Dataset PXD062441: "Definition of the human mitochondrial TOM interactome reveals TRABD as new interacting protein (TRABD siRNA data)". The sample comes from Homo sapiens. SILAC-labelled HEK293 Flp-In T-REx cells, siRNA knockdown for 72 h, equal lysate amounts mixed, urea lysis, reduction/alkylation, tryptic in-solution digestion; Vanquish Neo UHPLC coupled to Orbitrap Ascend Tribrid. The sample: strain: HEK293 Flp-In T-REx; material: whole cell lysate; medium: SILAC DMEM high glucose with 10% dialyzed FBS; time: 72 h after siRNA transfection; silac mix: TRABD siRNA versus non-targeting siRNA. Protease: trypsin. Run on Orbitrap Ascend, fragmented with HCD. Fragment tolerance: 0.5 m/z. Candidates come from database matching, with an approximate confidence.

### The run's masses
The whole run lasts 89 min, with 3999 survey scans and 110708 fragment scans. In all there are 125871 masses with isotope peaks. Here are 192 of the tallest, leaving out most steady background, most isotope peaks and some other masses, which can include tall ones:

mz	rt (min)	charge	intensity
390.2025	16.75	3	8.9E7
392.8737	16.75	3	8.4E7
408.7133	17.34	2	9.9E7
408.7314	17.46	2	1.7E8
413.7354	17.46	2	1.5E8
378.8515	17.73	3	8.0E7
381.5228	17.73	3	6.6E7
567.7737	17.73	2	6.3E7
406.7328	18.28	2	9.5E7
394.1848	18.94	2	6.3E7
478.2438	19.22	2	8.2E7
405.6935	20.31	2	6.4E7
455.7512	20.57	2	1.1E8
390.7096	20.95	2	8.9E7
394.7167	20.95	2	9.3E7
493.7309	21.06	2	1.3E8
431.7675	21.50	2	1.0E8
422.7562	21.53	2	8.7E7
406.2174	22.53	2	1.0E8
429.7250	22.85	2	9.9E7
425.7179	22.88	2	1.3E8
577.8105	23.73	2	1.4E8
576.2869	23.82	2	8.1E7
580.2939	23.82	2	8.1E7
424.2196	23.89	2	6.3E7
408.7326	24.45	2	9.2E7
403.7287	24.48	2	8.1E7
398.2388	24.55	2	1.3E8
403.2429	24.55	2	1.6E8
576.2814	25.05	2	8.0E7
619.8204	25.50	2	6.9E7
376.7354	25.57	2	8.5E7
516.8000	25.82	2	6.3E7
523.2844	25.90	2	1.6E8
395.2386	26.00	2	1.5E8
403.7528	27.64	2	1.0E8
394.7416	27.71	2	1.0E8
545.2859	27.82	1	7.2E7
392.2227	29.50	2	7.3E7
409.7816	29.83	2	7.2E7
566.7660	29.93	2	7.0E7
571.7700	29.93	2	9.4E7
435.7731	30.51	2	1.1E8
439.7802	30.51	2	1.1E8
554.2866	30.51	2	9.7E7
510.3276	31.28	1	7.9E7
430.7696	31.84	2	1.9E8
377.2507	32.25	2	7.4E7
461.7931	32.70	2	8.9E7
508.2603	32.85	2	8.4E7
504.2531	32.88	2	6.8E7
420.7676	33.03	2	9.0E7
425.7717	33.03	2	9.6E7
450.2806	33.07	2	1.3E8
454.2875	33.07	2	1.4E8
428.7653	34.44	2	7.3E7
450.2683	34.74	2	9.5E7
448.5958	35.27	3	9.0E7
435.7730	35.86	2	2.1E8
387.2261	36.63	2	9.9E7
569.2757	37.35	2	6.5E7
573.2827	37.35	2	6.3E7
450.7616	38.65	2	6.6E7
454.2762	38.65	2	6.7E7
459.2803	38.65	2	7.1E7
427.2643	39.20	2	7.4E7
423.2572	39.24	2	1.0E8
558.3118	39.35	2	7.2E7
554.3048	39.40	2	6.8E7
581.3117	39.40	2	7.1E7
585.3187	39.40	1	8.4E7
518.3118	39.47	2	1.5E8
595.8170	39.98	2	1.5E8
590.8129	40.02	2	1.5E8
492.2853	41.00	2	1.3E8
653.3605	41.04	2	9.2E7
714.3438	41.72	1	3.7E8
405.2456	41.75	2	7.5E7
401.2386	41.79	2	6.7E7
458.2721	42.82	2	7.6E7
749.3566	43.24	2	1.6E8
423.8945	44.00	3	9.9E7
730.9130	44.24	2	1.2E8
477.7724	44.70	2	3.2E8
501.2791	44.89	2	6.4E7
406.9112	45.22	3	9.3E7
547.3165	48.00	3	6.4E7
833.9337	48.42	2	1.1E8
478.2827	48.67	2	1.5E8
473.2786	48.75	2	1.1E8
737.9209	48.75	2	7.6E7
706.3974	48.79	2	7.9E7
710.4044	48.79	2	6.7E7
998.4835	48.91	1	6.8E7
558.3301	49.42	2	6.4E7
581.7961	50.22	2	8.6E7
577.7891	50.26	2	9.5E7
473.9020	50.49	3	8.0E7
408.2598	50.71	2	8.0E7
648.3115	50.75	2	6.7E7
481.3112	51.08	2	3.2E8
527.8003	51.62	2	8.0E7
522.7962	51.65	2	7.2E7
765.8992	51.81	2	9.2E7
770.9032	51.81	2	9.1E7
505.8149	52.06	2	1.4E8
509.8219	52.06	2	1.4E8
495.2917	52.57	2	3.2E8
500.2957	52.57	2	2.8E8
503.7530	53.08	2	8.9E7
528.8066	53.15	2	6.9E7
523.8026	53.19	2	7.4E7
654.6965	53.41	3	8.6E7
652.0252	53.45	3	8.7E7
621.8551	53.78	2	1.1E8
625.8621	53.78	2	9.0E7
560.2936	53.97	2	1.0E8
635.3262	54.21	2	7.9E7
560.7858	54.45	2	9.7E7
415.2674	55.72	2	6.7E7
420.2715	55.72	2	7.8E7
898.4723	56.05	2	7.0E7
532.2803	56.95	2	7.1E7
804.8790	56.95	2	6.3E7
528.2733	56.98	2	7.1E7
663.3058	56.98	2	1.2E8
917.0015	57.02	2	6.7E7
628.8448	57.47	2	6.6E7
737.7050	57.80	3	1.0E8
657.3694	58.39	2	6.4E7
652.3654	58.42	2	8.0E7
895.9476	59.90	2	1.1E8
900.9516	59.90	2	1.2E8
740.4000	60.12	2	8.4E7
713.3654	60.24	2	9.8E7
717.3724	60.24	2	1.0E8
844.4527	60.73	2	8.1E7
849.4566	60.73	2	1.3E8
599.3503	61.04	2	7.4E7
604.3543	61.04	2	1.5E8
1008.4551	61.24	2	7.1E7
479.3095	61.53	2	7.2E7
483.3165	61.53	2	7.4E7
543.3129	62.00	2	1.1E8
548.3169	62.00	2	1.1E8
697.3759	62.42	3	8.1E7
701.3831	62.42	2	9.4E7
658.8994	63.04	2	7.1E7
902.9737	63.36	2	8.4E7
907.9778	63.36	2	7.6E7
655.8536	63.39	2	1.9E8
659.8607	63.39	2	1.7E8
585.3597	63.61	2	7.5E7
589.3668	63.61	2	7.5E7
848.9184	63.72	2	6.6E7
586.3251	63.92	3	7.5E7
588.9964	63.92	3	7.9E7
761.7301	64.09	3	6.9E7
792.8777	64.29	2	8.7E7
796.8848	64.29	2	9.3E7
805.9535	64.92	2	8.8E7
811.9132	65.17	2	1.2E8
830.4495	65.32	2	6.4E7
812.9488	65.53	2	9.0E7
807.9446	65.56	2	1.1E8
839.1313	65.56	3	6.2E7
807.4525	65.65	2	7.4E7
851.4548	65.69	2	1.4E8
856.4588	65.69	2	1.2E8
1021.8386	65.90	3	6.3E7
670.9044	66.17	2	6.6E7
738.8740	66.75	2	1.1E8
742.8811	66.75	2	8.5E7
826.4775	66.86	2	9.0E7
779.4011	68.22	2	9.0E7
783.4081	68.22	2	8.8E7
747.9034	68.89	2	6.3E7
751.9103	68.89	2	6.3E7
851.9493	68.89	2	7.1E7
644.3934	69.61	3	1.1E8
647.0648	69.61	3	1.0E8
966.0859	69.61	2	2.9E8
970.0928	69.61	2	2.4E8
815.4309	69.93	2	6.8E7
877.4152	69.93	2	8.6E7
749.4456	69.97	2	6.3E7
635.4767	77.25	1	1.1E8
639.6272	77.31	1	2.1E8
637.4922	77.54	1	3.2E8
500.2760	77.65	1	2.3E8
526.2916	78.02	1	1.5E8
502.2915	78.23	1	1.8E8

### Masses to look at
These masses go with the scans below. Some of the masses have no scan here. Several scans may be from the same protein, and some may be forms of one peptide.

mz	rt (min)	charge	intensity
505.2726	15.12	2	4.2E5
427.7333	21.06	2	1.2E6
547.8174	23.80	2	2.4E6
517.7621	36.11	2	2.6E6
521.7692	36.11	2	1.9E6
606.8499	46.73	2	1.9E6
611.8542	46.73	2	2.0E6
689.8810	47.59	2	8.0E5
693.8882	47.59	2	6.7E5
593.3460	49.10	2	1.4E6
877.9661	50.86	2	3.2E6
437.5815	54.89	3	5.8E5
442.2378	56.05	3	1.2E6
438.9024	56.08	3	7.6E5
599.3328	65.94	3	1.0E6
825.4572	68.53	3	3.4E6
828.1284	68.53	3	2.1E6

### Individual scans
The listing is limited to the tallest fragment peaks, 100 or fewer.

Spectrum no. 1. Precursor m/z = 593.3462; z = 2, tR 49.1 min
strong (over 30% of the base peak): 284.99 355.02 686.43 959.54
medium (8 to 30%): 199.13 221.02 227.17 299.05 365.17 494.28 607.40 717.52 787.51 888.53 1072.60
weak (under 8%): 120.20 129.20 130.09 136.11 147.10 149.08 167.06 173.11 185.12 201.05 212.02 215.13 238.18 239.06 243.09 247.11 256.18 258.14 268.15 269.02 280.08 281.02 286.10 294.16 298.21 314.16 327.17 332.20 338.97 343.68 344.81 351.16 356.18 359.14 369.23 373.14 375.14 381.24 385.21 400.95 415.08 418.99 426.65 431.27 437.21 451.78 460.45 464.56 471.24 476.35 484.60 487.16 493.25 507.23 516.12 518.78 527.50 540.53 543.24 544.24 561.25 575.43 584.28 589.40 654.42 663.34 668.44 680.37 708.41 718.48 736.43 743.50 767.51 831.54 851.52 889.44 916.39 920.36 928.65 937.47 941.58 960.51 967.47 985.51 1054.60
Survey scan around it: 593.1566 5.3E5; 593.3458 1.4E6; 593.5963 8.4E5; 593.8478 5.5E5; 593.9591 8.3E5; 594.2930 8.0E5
Possible peptides:
* ILATTPSAVFR(+10.01) (confident, 99%)
Source protein: Aladin (AAAS, Q9NRG9)
Peak annotations:
959.54  y9
686.43  y6
888.53  y8
199.13  a2
227.17  b2
787.51  y7
1072.60  y10
941.58  y9-H2O
298.21  b3
185.12  y1
314.16  y2-H2O
332.20  y2
589.40  y5
668.44  y6-H2O
381.24  b4-H2O
1054.60  y10-H2O
889.44  y8 M+1
431.27  y3
960.51  y9 M+1

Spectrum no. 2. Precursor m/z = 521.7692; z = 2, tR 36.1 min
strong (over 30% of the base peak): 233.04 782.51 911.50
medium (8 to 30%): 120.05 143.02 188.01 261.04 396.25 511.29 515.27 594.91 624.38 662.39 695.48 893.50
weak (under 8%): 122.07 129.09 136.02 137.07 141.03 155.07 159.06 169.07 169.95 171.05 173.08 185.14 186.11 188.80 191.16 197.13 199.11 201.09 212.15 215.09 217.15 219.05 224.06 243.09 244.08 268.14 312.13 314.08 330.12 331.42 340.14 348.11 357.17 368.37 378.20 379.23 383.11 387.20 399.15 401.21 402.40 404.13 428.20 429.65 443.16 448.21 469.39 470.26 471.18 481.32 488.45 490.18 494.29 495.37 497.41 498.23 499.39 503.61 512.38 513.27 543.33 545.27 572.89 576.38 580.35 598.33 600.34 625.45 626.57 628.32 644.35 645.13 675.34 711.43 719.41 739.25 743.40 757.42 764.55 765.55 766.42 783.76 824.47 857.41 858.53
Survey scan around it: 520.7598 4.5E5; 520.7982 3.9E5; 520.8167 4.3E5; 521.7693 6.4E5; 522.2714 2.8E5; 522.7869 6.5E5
Possible peptides:
* MESALDQLK(+8.01) (confident, 99%)
Source protein: Transaldolase (TALDO1, P37837)
Peak annotations:
782.51  y7
233.04  a2
911.50  y8
511.29  y4
261.04  b2
624.38  y5
695.48  y6
893.50  y8-H2O
396.25  y3
137.07  y1-H2O
379.23  y3-NH3
348.11  b3
268.14  y2
155.07  y1
625.45  y5 M+1
401.21  b4-H2O
243.09  b2-H2O
512.38  y4 M+1
330.12  b3-H2O
494.29  y4-NH3

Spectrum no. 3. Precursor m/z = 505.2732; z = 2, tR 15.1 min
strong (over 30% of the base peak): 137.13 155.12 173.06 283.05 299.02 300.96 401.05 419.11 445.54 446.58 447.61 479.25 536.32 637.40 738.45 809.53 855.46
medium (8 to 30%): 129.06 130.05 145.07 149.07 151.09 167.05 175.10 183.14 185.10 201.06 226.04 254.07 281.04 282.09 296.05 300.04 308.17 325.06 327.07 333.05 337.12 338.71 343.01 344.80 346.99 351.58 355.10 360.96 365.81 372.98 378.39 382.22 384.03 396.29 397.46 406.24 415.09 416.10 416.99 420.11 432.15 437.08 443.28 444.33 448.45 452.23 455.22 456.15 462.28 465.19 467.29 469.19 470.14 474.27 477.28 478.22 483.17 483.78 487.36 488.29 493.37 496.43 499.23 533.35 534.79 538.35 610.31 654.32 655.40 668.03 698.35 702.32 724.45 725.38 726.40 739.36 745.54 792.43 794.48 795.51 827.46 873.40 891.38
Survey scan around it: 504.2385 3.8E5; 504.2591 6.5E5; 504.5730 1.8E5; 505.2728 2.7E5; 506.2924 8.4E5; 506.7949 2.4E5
Possible peptides:
* EAATTGPQVK(+8.01) (confident, 99%)
Source protein: Zinc finger CCCH domain-containing protein 18 (ZC3H18, Q86VM9)
Peak annotations:
536.32  y5
637.40  y6
738.45  y7
155.12  y1
809.53  y8
137.13  y1-H2O
479.25  y4
173.06  a2
855.46  b9
496.43  precursor-H2O 2+
201.06  b2
462.28  y4-NH3
355.10  b4-H2O
183.14  b2-H2O
254.07  b3-H2O or y2
610.31  b7-H2O
792.43  y8-NH3
474.27  b5
382.22  y3

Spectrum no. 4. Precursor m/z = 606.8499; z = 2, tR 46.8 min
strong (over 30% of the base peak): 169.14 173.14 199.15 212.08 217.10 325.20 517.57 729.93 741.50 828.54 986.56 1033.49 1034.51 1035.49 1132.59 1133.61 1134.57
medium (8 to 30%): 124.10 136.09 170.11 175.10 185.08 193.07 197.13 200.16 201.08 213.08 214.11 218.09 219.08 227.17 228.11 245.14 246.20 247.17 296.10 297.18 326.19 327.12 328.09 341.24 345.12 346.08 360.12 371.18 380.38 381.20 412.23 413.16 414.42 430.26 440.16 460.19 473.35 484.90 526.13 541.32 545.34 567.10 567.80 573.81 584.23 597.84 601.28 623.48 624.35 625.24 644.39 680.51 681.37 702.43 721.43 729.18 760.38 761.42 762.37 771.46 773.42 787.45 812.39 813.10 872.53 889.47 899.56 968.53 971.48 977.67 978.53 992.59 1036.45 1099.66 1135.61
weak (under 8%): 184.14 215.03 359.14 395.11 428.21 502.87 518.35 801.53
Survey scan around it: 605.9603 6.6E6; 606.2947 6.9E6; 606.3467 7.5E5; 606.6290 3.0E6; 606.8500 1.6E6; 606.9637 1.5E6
Possible peptides:
* LLSASPVDAAIR (confident, 99%)
Source protein: Aladin (AAAS, Q9NRG9)
Peak annotations:
986.56  y10
741.50  y7
828.54  y8
199.15  a2
899.56  y9
430.26  y4
597.84  precursor-H2O 2+
227.17  b2
175.10  y1
412.23  y4-H2O
545.34  y5
296.10  b3-H2O
1099.66  y11
341.24  y3-H2O
644.39  y6
359.14  y3

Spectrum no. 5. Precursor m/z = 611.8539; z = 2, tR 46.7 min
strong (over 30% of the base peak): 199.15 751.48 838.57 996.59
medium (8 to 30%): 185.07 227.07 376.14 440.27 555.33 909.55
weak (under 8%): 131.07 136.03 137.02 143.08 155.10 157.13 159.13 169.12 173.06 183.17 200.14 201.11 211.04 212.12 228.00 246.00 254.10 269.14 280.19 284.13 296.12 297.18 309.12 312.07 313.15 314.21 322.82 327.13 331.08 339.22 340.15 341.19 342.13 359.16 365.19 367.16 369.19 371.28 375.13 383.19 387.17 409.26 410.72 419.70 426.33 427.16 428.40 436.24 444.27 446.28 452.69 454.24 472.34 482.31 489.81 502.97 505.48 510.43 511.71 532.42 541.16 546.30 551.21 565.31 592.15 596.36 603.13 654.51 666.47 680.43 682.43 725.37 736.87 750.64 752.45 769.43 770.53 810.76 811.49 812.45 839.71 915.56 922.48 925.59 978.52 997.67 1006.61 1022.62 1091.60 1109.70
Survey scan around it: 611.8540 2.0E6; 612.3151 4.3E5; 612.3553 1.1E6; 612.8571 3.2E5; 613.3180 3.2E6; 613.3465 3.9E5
Relative to scan 4, the neutral mass is about 10.01 Da heavier. The peaks in common include scan 4's b2. Shifted by that mass: scan 4's y1 to 185.07, y3 to 369.19, y4 to 440.27, y5 to 555.33, y7 to 751.48.
Possible peptides:
* LLSASPVDAAIR(+10.01) (confident, 99%)
Source protein: Aladin (AAAS, Q9NRG9)
Peak annotations:
996.59  y10
751.48  y7
199.15  a2
838.57  y8
909.55  y9
440.27  y4
227.07  b2
185.07  y1
376.14  y7 2+
555.33  y5
314.21  b3
454.24  b5-H2O
978.52  y10-H2O
1109.70  y11
369.19  y3
925.59  b10
997.67  y10 M+1
752.45  y7 M+1
839.71  y8 M+1
444.27  a5
472.34  b5
1091.60  y11-H2O
280.19  y2-H2O

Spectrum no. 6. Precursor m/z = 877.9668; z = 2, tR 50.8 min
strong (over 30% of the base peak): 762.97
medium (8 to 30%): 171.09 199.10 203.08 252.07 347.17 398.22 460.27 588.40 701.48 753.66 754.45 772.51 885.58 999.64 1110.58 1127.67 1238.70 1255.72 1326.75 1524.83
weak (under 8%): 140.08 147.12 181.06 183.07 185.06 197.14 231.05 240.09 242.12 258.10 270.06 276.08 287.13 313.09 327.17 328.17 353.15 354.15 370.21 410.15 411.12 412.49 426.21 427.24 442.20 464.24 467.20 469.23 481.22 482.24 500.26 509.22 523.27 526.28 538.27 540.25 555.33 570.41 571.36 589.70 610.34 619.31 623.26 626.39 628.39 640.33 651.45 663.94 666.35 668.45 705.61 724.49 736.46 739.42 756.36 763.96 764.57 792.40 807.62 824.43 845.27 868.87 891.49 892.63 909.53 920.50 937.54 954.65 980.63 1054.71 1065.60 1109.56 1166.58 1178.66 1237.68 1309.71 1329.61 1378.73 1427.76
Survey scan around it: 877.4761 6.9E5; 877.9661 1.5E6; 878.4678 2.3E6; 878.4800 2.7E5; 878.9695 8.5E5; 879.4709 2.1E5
Possible peptides:
* TEPTAQQNLALQLAEK (confident, 99%)
Source protein: Eukaryotic translation initiation factor 3 subunit C (EIF3C, Q99613) (or a close relative)
Peak annotations:
762.97  y14 2+
772.51  y7
1127.67  y10
999.64  y9
1255.72  y11
1326.75  y12
701.48  y6
754.45  y7-H2O
460.27  y4
588.40  y5
347.17  y3
1524.83  y14
885.58  y8
1238.70  y11-NH3
203.08  a2
1110.58  y10-NH3
231.05  b2
1427.76  y13
571.36  y5-NH3
482.24  b5-H2O
276.08  y2
147.12  y1
500.26  b5
610.34  b6-H2O
570.41  y5-H2O
1109.56  y10-H2O
756.36  b7
1309.71  y12-NH3
739.42  b7-NH3
1237.68  y11-H2O
663.94  y12 2+

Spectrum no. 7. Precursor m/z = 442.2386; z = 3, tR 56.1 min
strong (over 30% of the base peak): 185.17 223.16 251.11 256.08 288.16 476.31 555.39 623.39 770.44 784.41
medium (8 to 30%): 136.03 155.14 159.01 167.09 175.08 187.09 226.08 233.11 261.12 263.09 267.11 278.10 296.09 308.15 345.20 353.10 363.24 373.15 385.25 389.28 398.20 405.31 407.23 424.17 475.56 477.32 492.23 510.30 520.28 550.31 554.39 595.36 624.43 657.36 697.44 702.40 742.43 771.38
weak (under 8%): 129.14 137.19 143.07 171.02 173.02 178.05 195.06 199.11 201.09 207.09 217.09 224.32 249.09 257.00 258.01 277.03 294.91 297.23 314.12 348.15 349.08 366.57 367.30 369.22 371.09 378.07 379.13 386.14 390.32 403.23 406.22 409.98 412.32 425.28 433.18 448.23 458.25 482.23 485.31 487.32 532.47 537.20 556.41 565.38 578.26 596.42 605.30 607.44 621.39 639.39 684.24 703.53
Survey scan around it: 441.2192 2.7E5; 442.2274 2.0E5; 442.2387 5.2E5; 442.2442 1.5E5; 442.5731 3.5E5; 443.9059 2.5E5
Possible peptides:
* HLPGAFFLGAER(+10.01) (confident, 99%)
Source protein: Zinc finger CCHC domain-containing protein 3 (ZCCHC3, Q9NUD5)
Peak annotations:
555.39  y5
623.39  b6
251.11  b2
770.44  b7
476.31  b5
185.17  y1
223.16  a2
702.40  y6
385.25  y3
624.43  b6 M+1
477.32  b5 M+1
771.38  b7 M+1
405.31  b4
556.41  y5 M+1
348.15  b3
314.12  y2
458.25  b5-H2O
703.53  y6 M+1

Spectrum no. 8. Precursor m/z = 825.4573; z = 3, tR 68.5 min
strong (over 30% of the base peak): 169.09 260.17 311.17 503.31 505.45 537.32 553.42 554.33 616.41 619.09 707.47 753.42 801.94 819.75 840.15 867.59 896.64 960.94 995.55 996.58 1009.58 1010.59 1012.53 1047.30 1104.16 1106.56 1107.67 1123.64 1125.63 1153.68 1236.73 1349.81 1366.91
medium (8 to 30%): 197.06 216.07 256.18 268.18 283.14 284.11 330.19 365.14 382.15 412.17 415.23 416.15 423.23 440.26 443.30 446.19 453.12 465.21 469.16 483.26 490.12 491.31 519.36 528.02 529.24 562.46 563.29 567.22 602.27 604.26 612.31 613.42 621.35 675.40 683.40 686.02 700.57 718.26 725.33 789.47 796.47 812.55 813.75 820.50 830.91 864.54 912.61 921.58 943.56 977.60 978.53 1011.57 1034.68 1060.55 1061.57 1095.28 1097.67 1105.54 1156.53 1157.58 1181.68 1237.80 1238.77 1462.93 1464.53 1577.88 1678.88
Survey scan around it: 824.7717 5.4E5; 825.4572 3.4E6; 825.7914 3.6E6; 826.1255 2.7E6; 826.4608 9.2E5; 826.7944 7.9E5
Possible peptides:
* APVNTAELTDLLIQQNHIGSVIK (confident, 99%)
Source protein: BRCA2 and CDKN1A-interacting protein (BCCIP, Q9P287)
Peak annotations:
1123.64  y10
1236.73  y11
537.32  b6-NH3
996.58  y18 2+
169.09  b2
995.55  y9
1104.16  y20 2+
1012.53  b10
867.59  y8
960.94  y17 2+
801.94  y22 3+
1349.81  y12
1125.63  b11
840.15  y15 2+
503.31  y5
616.41  y6
1047.30  y19 2+
619.09  y11 2+
1153.68  y21 2+
819.75  precursor-H2O 3+
260.17  y2
896.64  y16 2+
753.42  y7
483.26  b5
796.47  b8
675.40  y12 2+
1462.93  y13
268.18  b3
977.60  y9-H2O or b18-H2O 2+
1577.88  y14
789.47  y14 2+
1238.77  b12
382.15  b4
446.19  y4
1095.28  y20-H2O 2+
1237.80  y11 M+1
562.46  y10 2+
683.40  b7
465.21  b5-H2O
1678.88  y15

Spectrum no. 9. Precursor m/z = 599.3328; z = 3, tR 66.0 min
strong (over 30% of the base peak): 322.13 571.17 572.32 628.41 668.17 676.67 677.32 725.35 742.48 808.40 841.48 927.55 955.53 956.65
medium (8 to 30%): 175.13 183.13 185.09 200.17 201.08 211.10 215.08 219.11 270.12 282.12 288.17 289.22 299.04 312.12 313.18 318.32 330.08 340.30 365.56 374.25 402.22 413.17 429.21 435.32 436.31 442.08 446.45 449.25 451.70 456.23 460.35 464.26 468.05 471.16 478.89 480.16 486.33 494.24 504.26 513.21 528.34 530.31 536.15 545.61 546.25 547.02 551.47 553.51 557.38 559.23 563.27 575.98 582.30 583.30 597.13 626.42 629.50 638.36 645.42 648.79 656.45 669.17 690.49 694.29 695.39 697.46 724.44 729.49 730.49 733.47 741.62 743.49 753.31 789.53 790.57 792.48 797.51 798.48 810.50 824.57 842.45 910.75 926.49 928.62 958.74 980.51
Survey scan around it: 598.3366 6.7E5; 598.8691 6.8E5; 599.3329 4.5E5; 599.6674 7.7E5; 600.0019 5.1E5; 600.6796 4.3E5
Possible peptides:
* IAHIPLYFVNAQFPR(+10.01) (confident, 99%)
Source protein: Aladin (AAAS, Q9NRG9)
Peak annotations:
742.48  y6
841.48  y7
808.40  b7
628.41  y5
955.53  b8
322.13  b3
725.35  y6-NH3
557.38  y4
435.32  b4
185.09  y1 or b2
645.42  b6
724.44  y6-H2O
842.45  y7 M+1
743.49  y6 M+1
429.21  y3
629.50  y5 M+1
282.12  y2

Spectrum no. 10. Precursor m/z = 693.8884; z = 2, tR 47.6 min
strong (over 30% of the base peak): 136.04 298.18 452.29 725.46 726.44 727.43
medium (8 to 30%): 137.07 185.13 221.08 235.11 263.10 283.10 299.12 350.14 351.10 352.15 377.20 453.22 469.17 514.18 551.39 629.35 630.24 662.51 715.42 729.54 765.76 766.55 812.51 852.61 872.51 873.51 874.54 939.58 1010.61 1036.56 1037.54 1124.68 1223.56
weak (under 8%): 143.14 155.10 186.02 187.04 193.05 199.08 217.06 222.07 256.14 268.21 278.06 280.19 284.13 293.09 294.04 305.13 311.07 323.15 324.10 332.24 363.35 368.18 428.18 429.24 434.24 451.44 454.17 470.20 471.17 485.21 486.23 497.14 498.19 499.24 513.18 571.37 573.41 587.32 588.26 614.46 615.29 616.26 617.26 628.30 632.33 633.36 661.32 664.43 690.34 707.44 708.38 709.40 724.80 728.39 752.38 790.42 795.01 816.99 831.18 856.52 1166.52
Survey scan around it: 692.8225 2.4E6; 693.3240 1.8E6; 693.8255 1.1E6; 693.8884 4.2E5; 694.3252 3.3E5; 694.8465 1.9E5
Possible peptides:
* VYNASSTIVPSLK(+8.01) (confident, 99%)
Source protein: Aladin (AAAS, Q9NRG9)
Peak annotations:
452.29  y4
136.04  immonium Y
939.58  y9
235.11  a2
453.22  y4 M+1
1124.68  y11
852.61  y8
377.20  b3
1010.61  y10
551.39  y5
263.10  b2
434.24  y4-H2O
664.43  y6
155.10  y1
268.21  y2

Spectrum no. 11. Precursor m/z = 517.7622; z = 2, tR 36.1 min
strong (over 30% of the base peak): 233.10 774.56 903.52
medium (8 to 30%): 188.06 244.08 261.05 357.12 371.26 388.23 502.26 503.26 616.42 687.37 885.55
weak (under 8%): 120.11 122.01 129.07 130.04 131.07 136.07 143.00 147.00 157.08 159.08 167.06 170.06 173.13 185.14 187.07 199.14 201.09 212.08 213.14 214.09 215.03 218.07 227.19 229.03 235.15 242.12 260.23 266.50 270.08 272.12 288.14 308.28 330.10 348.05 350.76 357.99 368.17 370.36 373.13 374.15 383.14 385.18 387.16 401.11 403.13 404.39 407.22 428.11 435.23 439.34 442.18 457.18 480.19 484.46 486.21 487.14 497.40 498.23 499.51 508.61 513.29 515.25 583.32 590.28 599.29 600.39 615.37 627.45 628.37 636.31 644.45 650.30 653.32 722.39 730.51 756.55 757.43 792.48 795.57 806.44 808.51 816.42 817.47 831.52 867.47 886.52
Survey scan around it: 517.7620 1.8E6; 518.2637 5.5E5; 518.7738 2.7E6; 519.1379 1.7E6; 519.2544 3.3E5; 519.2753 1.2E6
Relative to scan 2, the neutral mass is about 8.01 Da lighter. Recurring here: scan 2's b2 and b3. Shifted by that mass: that scan's y1 to 147.00, y2 to 260.23, y3 to 388.23, y4 to 503.26, y5 to 616.42.
Possible peptides:
* MESALDQLK (confident, 99%)
Source protein: Transaldolase (TALDO1, P37837)
Peak annotations:
774.56  y7
233.10  a2
903.52  y8
616.42  y5
261.05  b2
503.26  y4
687.37  y6
885.55  y8-H2O
388.23  y3
371.26  y3-NH3
260.23  y2
348.05  b3
147.00  y1
330.10  b3-H2O
401.11  b4-H2O

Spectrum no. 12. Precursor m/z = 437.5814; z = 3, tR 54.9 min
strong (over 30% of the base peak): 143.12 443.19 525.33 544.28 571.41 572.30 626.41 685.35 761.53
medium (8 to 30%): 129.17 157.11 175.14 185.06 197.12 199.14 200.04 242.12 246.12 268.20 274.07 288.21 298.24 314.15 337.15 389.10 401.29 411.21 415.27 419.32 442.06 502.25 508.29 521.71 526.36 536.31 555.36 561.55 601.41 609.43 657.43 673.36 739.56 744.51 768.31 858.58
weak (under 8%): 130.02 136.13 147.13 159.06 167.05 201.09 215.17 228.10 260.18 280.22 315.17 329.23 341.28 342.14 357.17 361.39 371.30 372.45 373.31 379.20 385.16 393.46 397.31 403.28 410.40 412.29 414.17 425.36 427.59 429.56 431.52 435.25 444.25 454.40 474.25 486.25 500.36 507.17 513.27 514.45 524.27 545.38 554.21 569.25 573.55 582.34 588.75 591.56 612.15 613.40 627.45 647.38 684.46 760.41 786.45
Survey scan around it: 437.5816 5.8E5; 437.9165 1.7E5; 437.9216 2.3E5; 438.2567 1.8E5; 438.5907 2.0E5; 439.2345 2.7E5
Possible peptides:
* R(+10.01)FEELTNLIR(+10.01) (confident, 99%)
Source protein: Eukaryotic translation initiation factor 3 subunit C (EIF3C, Q99613) (or a close relative)
Peak annotations:
572.30  b4
525.33  y4
626.41  y5
544.28  a4
685.35  b5
443.19  b3
298.24  y2
185.06  y1
411.21  y3
508.29  y4-NH3
526.36  y4 M+1
314.15  b2
739.56  y6
415.27  a3
412.29  y3 M+1
280.22  y2-H2O
554.21  b4-H2O
444.25  b3 M+1
627.45  y5 M+1
786.45  b6

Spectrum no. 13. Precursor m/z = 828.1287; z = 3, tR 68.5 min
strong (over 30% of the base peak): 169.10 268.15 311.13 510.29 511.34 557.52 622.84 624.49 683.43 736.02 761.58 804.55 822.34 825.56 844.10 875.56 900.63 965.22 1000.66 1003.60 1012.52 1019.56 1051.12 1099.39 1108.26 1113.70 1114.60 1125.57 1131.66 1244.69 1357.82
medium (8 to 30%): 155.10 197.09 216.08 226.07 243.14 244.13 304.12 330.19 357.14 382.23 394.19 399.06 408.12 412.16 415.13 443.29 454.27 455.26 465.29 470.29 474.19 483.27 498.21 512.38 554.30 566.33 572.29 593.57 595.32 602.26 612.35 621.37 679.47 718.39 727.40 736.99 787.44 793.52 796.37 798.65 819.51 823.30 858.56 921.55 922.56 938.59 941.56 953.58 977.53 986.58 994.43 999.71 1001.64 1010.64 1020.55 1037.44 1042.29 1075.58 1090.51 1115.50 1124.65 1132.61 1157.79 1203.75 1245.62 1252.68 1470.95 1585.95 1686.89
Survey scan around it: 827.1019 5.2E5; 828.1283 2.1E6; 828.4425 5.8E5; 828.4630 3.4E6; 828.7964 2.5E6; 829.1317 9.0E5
Relative to scan 8, the neutral mass is about 8.01 Da heavier. The peaks in common include scan 8's b2, b4, b5, b7, b8, b10 and b11. Shifted by that mass: that scan's y4 to 454.27, y5 to 511.34, y6 to 624.49, y7 to 761.58, y8 to 875.56.
Possible peptides:
* APVNTAELTDLLIQQNHIGSVIK(+8.01) (confident, 99%)
Source protein: BRCA2 and CDKN1A-interacting protein (BCCIP, Q9P287)
Peak annotations:
1131.66  y10
1244.69  y11
169.10  b2
1012.52  b10
1108.26  y20 2+ or b21 2+
1114.60  y10-NH3
1003.60  y9
511.34  y5
1000.66  y18 2+
965.22  y17 2+
822.34  precursor-H2O 3+
1357.82  y12
268.15  b3 or y2
900.63  y16 2+
1125.57  b11
736.02  y13 2+
844.10  y15 2+
622.84  y11 2+
624.49  y6
804.55  b15 2+
683.43  b7
1051.12  y19 2+
761.58  y7
875.56  y8
986.58  b18 2+ or y9-NH3
1157.79  y21 2+
382.23  b4
155.10  y1
679.47  y12 2+
554.30  b6
483.27  b5
796.37  b8
454.27  y4
1245.62  y11 M+1
512.38  y5 M+1
1042.29  y19-H2O 2+
1686.89  y15
1132.61  y10 M+1
465.29  b5-H2O
1585.95  y14
793.52  y14 2+
566.33  y10 2+
977.53  b18-H2O 2+
1470.95  y13
994.43  b10-H2O
1115.50  y10-NH3 M+1

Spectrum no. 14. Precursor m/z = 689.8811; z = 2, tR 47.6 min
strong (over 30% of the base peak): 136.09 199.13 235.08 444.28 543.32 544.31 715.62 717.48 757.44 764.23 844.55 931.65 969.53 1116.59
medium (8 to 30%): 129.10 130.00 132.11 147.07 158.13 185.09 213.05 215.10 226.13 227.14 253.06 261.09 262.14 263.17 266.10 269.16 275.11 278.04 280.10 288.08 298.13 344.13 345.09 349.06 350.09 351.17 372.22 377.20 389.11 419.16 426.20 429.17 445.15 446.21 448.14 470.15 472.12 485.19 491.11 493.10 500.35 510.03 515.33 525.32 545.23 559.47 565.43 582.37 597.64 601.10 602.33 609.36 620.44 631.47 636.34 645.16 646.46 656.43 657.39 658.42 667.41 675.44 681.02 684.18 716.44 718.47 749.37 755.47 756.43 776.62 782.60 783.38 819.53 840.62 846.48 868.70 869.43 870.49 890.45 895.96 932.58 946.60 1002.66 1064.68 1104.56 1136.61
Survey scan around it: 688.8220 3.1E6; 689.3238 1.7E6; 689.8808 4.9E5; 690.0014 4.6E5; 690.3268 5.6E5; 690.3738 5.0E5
Compared with scan 10, this peptide measures about 8.01 Da lighter. Shared peaks include that scan's b2 and b3. Moved by the same mass: scan 10's y1 to 147.07, y4 to 444.28, y5 to 543.32, y6 to 656.43, y8 to 844.55.
Possible peptides:
* VYNASSTIVPSLK (confident, 99%)
Source protein: Aladin (AAAS, Q9NRG9)
Peak annotations:
444.28  y4
543.32  y5
136.09  immonium Y
931.65  y9
757.44  y7
235.08  a2
1116.59  y11
844.55  y8
1002.66  y10
263.17  b2
377.20  b3
656.43  y6
932.58  y9 M+1
129.10  y1-H2O
448.14  b4
445.15  y4 M+1
349.06  a3
147.07  y1
681.02  precursor-H2O 2+

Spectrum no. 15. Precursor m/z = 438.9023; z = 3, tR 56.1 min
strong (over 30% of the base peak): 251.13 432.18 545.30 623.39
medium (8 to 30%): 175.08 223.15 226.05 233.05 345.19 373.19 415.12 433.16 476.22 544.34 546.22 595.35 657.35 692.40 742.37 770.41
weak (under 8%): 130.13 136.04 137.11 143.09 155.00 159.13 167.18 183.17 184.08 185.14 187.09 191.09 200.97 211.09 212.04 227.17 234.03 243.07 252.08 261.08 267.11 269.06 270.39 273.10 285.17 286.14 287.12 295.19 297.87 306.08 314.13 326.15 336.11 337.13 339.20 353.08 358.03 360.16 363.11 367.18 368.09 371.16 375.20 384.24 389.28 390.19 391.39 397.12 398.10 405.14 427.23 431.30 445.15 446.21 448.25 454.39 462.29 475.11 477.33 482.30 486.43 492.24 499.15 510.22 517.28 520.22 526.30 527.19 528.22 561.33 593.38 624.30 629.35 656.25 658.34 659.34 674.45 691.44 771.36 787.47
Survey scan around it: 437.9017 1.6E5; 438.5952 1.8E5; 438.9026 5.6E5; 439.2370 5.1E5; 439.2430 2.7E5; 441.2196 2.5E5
Against scan 7, this peptide measures about 10.01 Da lighter. The peaks in common include scan 7's b2, b4, b5, b6 and b7. Moved by the same mass: scan 7's y1 to 175.08, y3 to 375.20, y5 to 545.30, y6 to 692.40.
Possible peptides:
* HLPGAFFLGAER (confident, 99%)
Source protein: Zinc finger CCHC domain-containing protein 3 (ZCCHC3, Q9NUD5)
Peak annotations:
432.18  y4
545.30  y5
623.39  b6
251.13  b2
476.22  b5
770.41  b7
692.40  y6
223.15  a2
175.08  y1
433.16  y4 M+1
546.22  y5 M+1
233.05  b2-H2O
415.12  y4-NH3
375.20  y3
624.30  b6 M+1
771.36  b7 M+1
477.33  b5 M+1
405.14  b4

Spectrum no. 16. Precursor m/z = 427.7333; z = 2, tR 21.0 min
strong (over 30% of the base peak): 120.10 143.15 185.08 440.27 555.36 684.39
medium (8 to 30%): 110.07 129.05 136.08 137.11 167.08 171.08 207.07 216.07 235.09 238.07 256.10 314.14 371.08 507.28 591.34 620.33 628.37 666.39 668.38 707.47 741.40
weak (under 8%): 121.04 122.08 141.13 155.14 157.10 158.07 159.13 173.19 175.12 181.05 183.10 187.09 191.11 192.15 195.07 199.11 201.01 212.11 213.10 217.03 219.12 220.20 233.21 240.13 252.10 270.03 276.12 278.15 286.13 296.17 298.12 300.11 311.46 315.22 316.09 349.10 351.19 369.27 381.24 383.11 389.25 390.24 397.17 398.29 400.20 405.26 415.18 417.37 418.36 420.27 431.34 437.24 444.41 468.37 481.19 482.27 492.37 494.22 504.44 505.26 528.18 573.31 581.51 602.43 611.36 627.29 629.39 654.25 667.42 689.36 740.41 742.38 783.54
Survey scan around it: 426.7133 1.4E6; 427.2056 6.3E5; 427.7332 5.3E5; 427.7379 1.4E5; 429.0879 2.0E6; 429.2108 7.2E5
Possible peptides:
* AVEDAIAR(+10.01) (confident, 99%)
Source protein: Zinc finger CCCH domain-containing protein 18 (ZC3H18, Q86VM9)
Peak annotations:
684.39  y6
143.15  a2
440.27  y4
555.36  y5
185.08  y1
256.10  y2
666.39  y6-H2O
171.08  b2
238.07  y2-H2O
167.08  y1-H2O
369.27  y3
397.17  b4-H2O
667.42  y6-H2O M+1
300.11  b3
415.18  b4
351.19  y3-H2O

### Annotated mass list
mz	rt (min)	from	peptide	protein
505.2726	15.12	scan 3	EAATTGPQVK(+8.01)	ZC3H18
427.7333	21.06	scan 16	AVEDAIAR(+10.01)	ZC3H18
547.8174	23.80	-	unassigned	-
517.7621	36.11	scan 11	MESALDQLK	TALDO1
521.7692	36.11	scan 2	MESALDQLK(+8.01)	TALDO1
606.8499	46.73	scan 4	LLSASPVDAAIR	AAAS
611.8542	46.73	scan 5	LLSASPVDAAIR(+10.01)	AAAS
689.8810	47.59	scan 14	VYNASSTIVPSLK	AAAS
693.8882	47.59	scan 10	VYNASSTIVPSLK(+8.01)	AAAS
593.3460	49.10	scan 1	ILATTPSAVFR(+10.01)	AAAS
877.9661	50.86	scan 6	TEPTAQQNLALQLAEK	EIF3C (or a close relative)
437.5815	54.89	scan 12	R(+10.01)FEELTNLIR(+10.01)	EIF3C (or a close relative)
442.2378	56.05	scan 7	HLPGAFFLGAER(+10.01)	ZCCHC3
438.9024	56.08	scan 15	HLPGAFFLGAER	ZCCHC3
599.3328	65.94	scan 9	IAHIPLYFVNAQFPR(+10.01)	AAAS
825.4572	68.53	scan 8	APVNTAELTDLLIQQNHIGSVIK	BCCIP
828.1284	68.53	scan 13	APVNTAELTDLLIQQNHIGSVIK(+8.01)	BCCIP

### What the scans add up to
- Scans 1, 4, 5, 9, 10 and 14: 4 peptides of Aladin (AAAS, Q9NRG9). These scans cover residues 177-189, 259-270, 302-312 and 479-493 of its 546 residues.
- Scans 3 and 16: 2 peptides of Zinc finger CCCH domain-containing protein 18 (ZC3H18, Q86VM9). These scans cover residues 501-510 and 937-944 of its 953 residues.
- Scans 6 and 12: 2 peptides of Eukaryotic translation initiation factor 3 subunit C (EIF3C, Q99613). These scans cover residues 56-65 and 847-862 of its 913 residues. Each could also come from a close relative.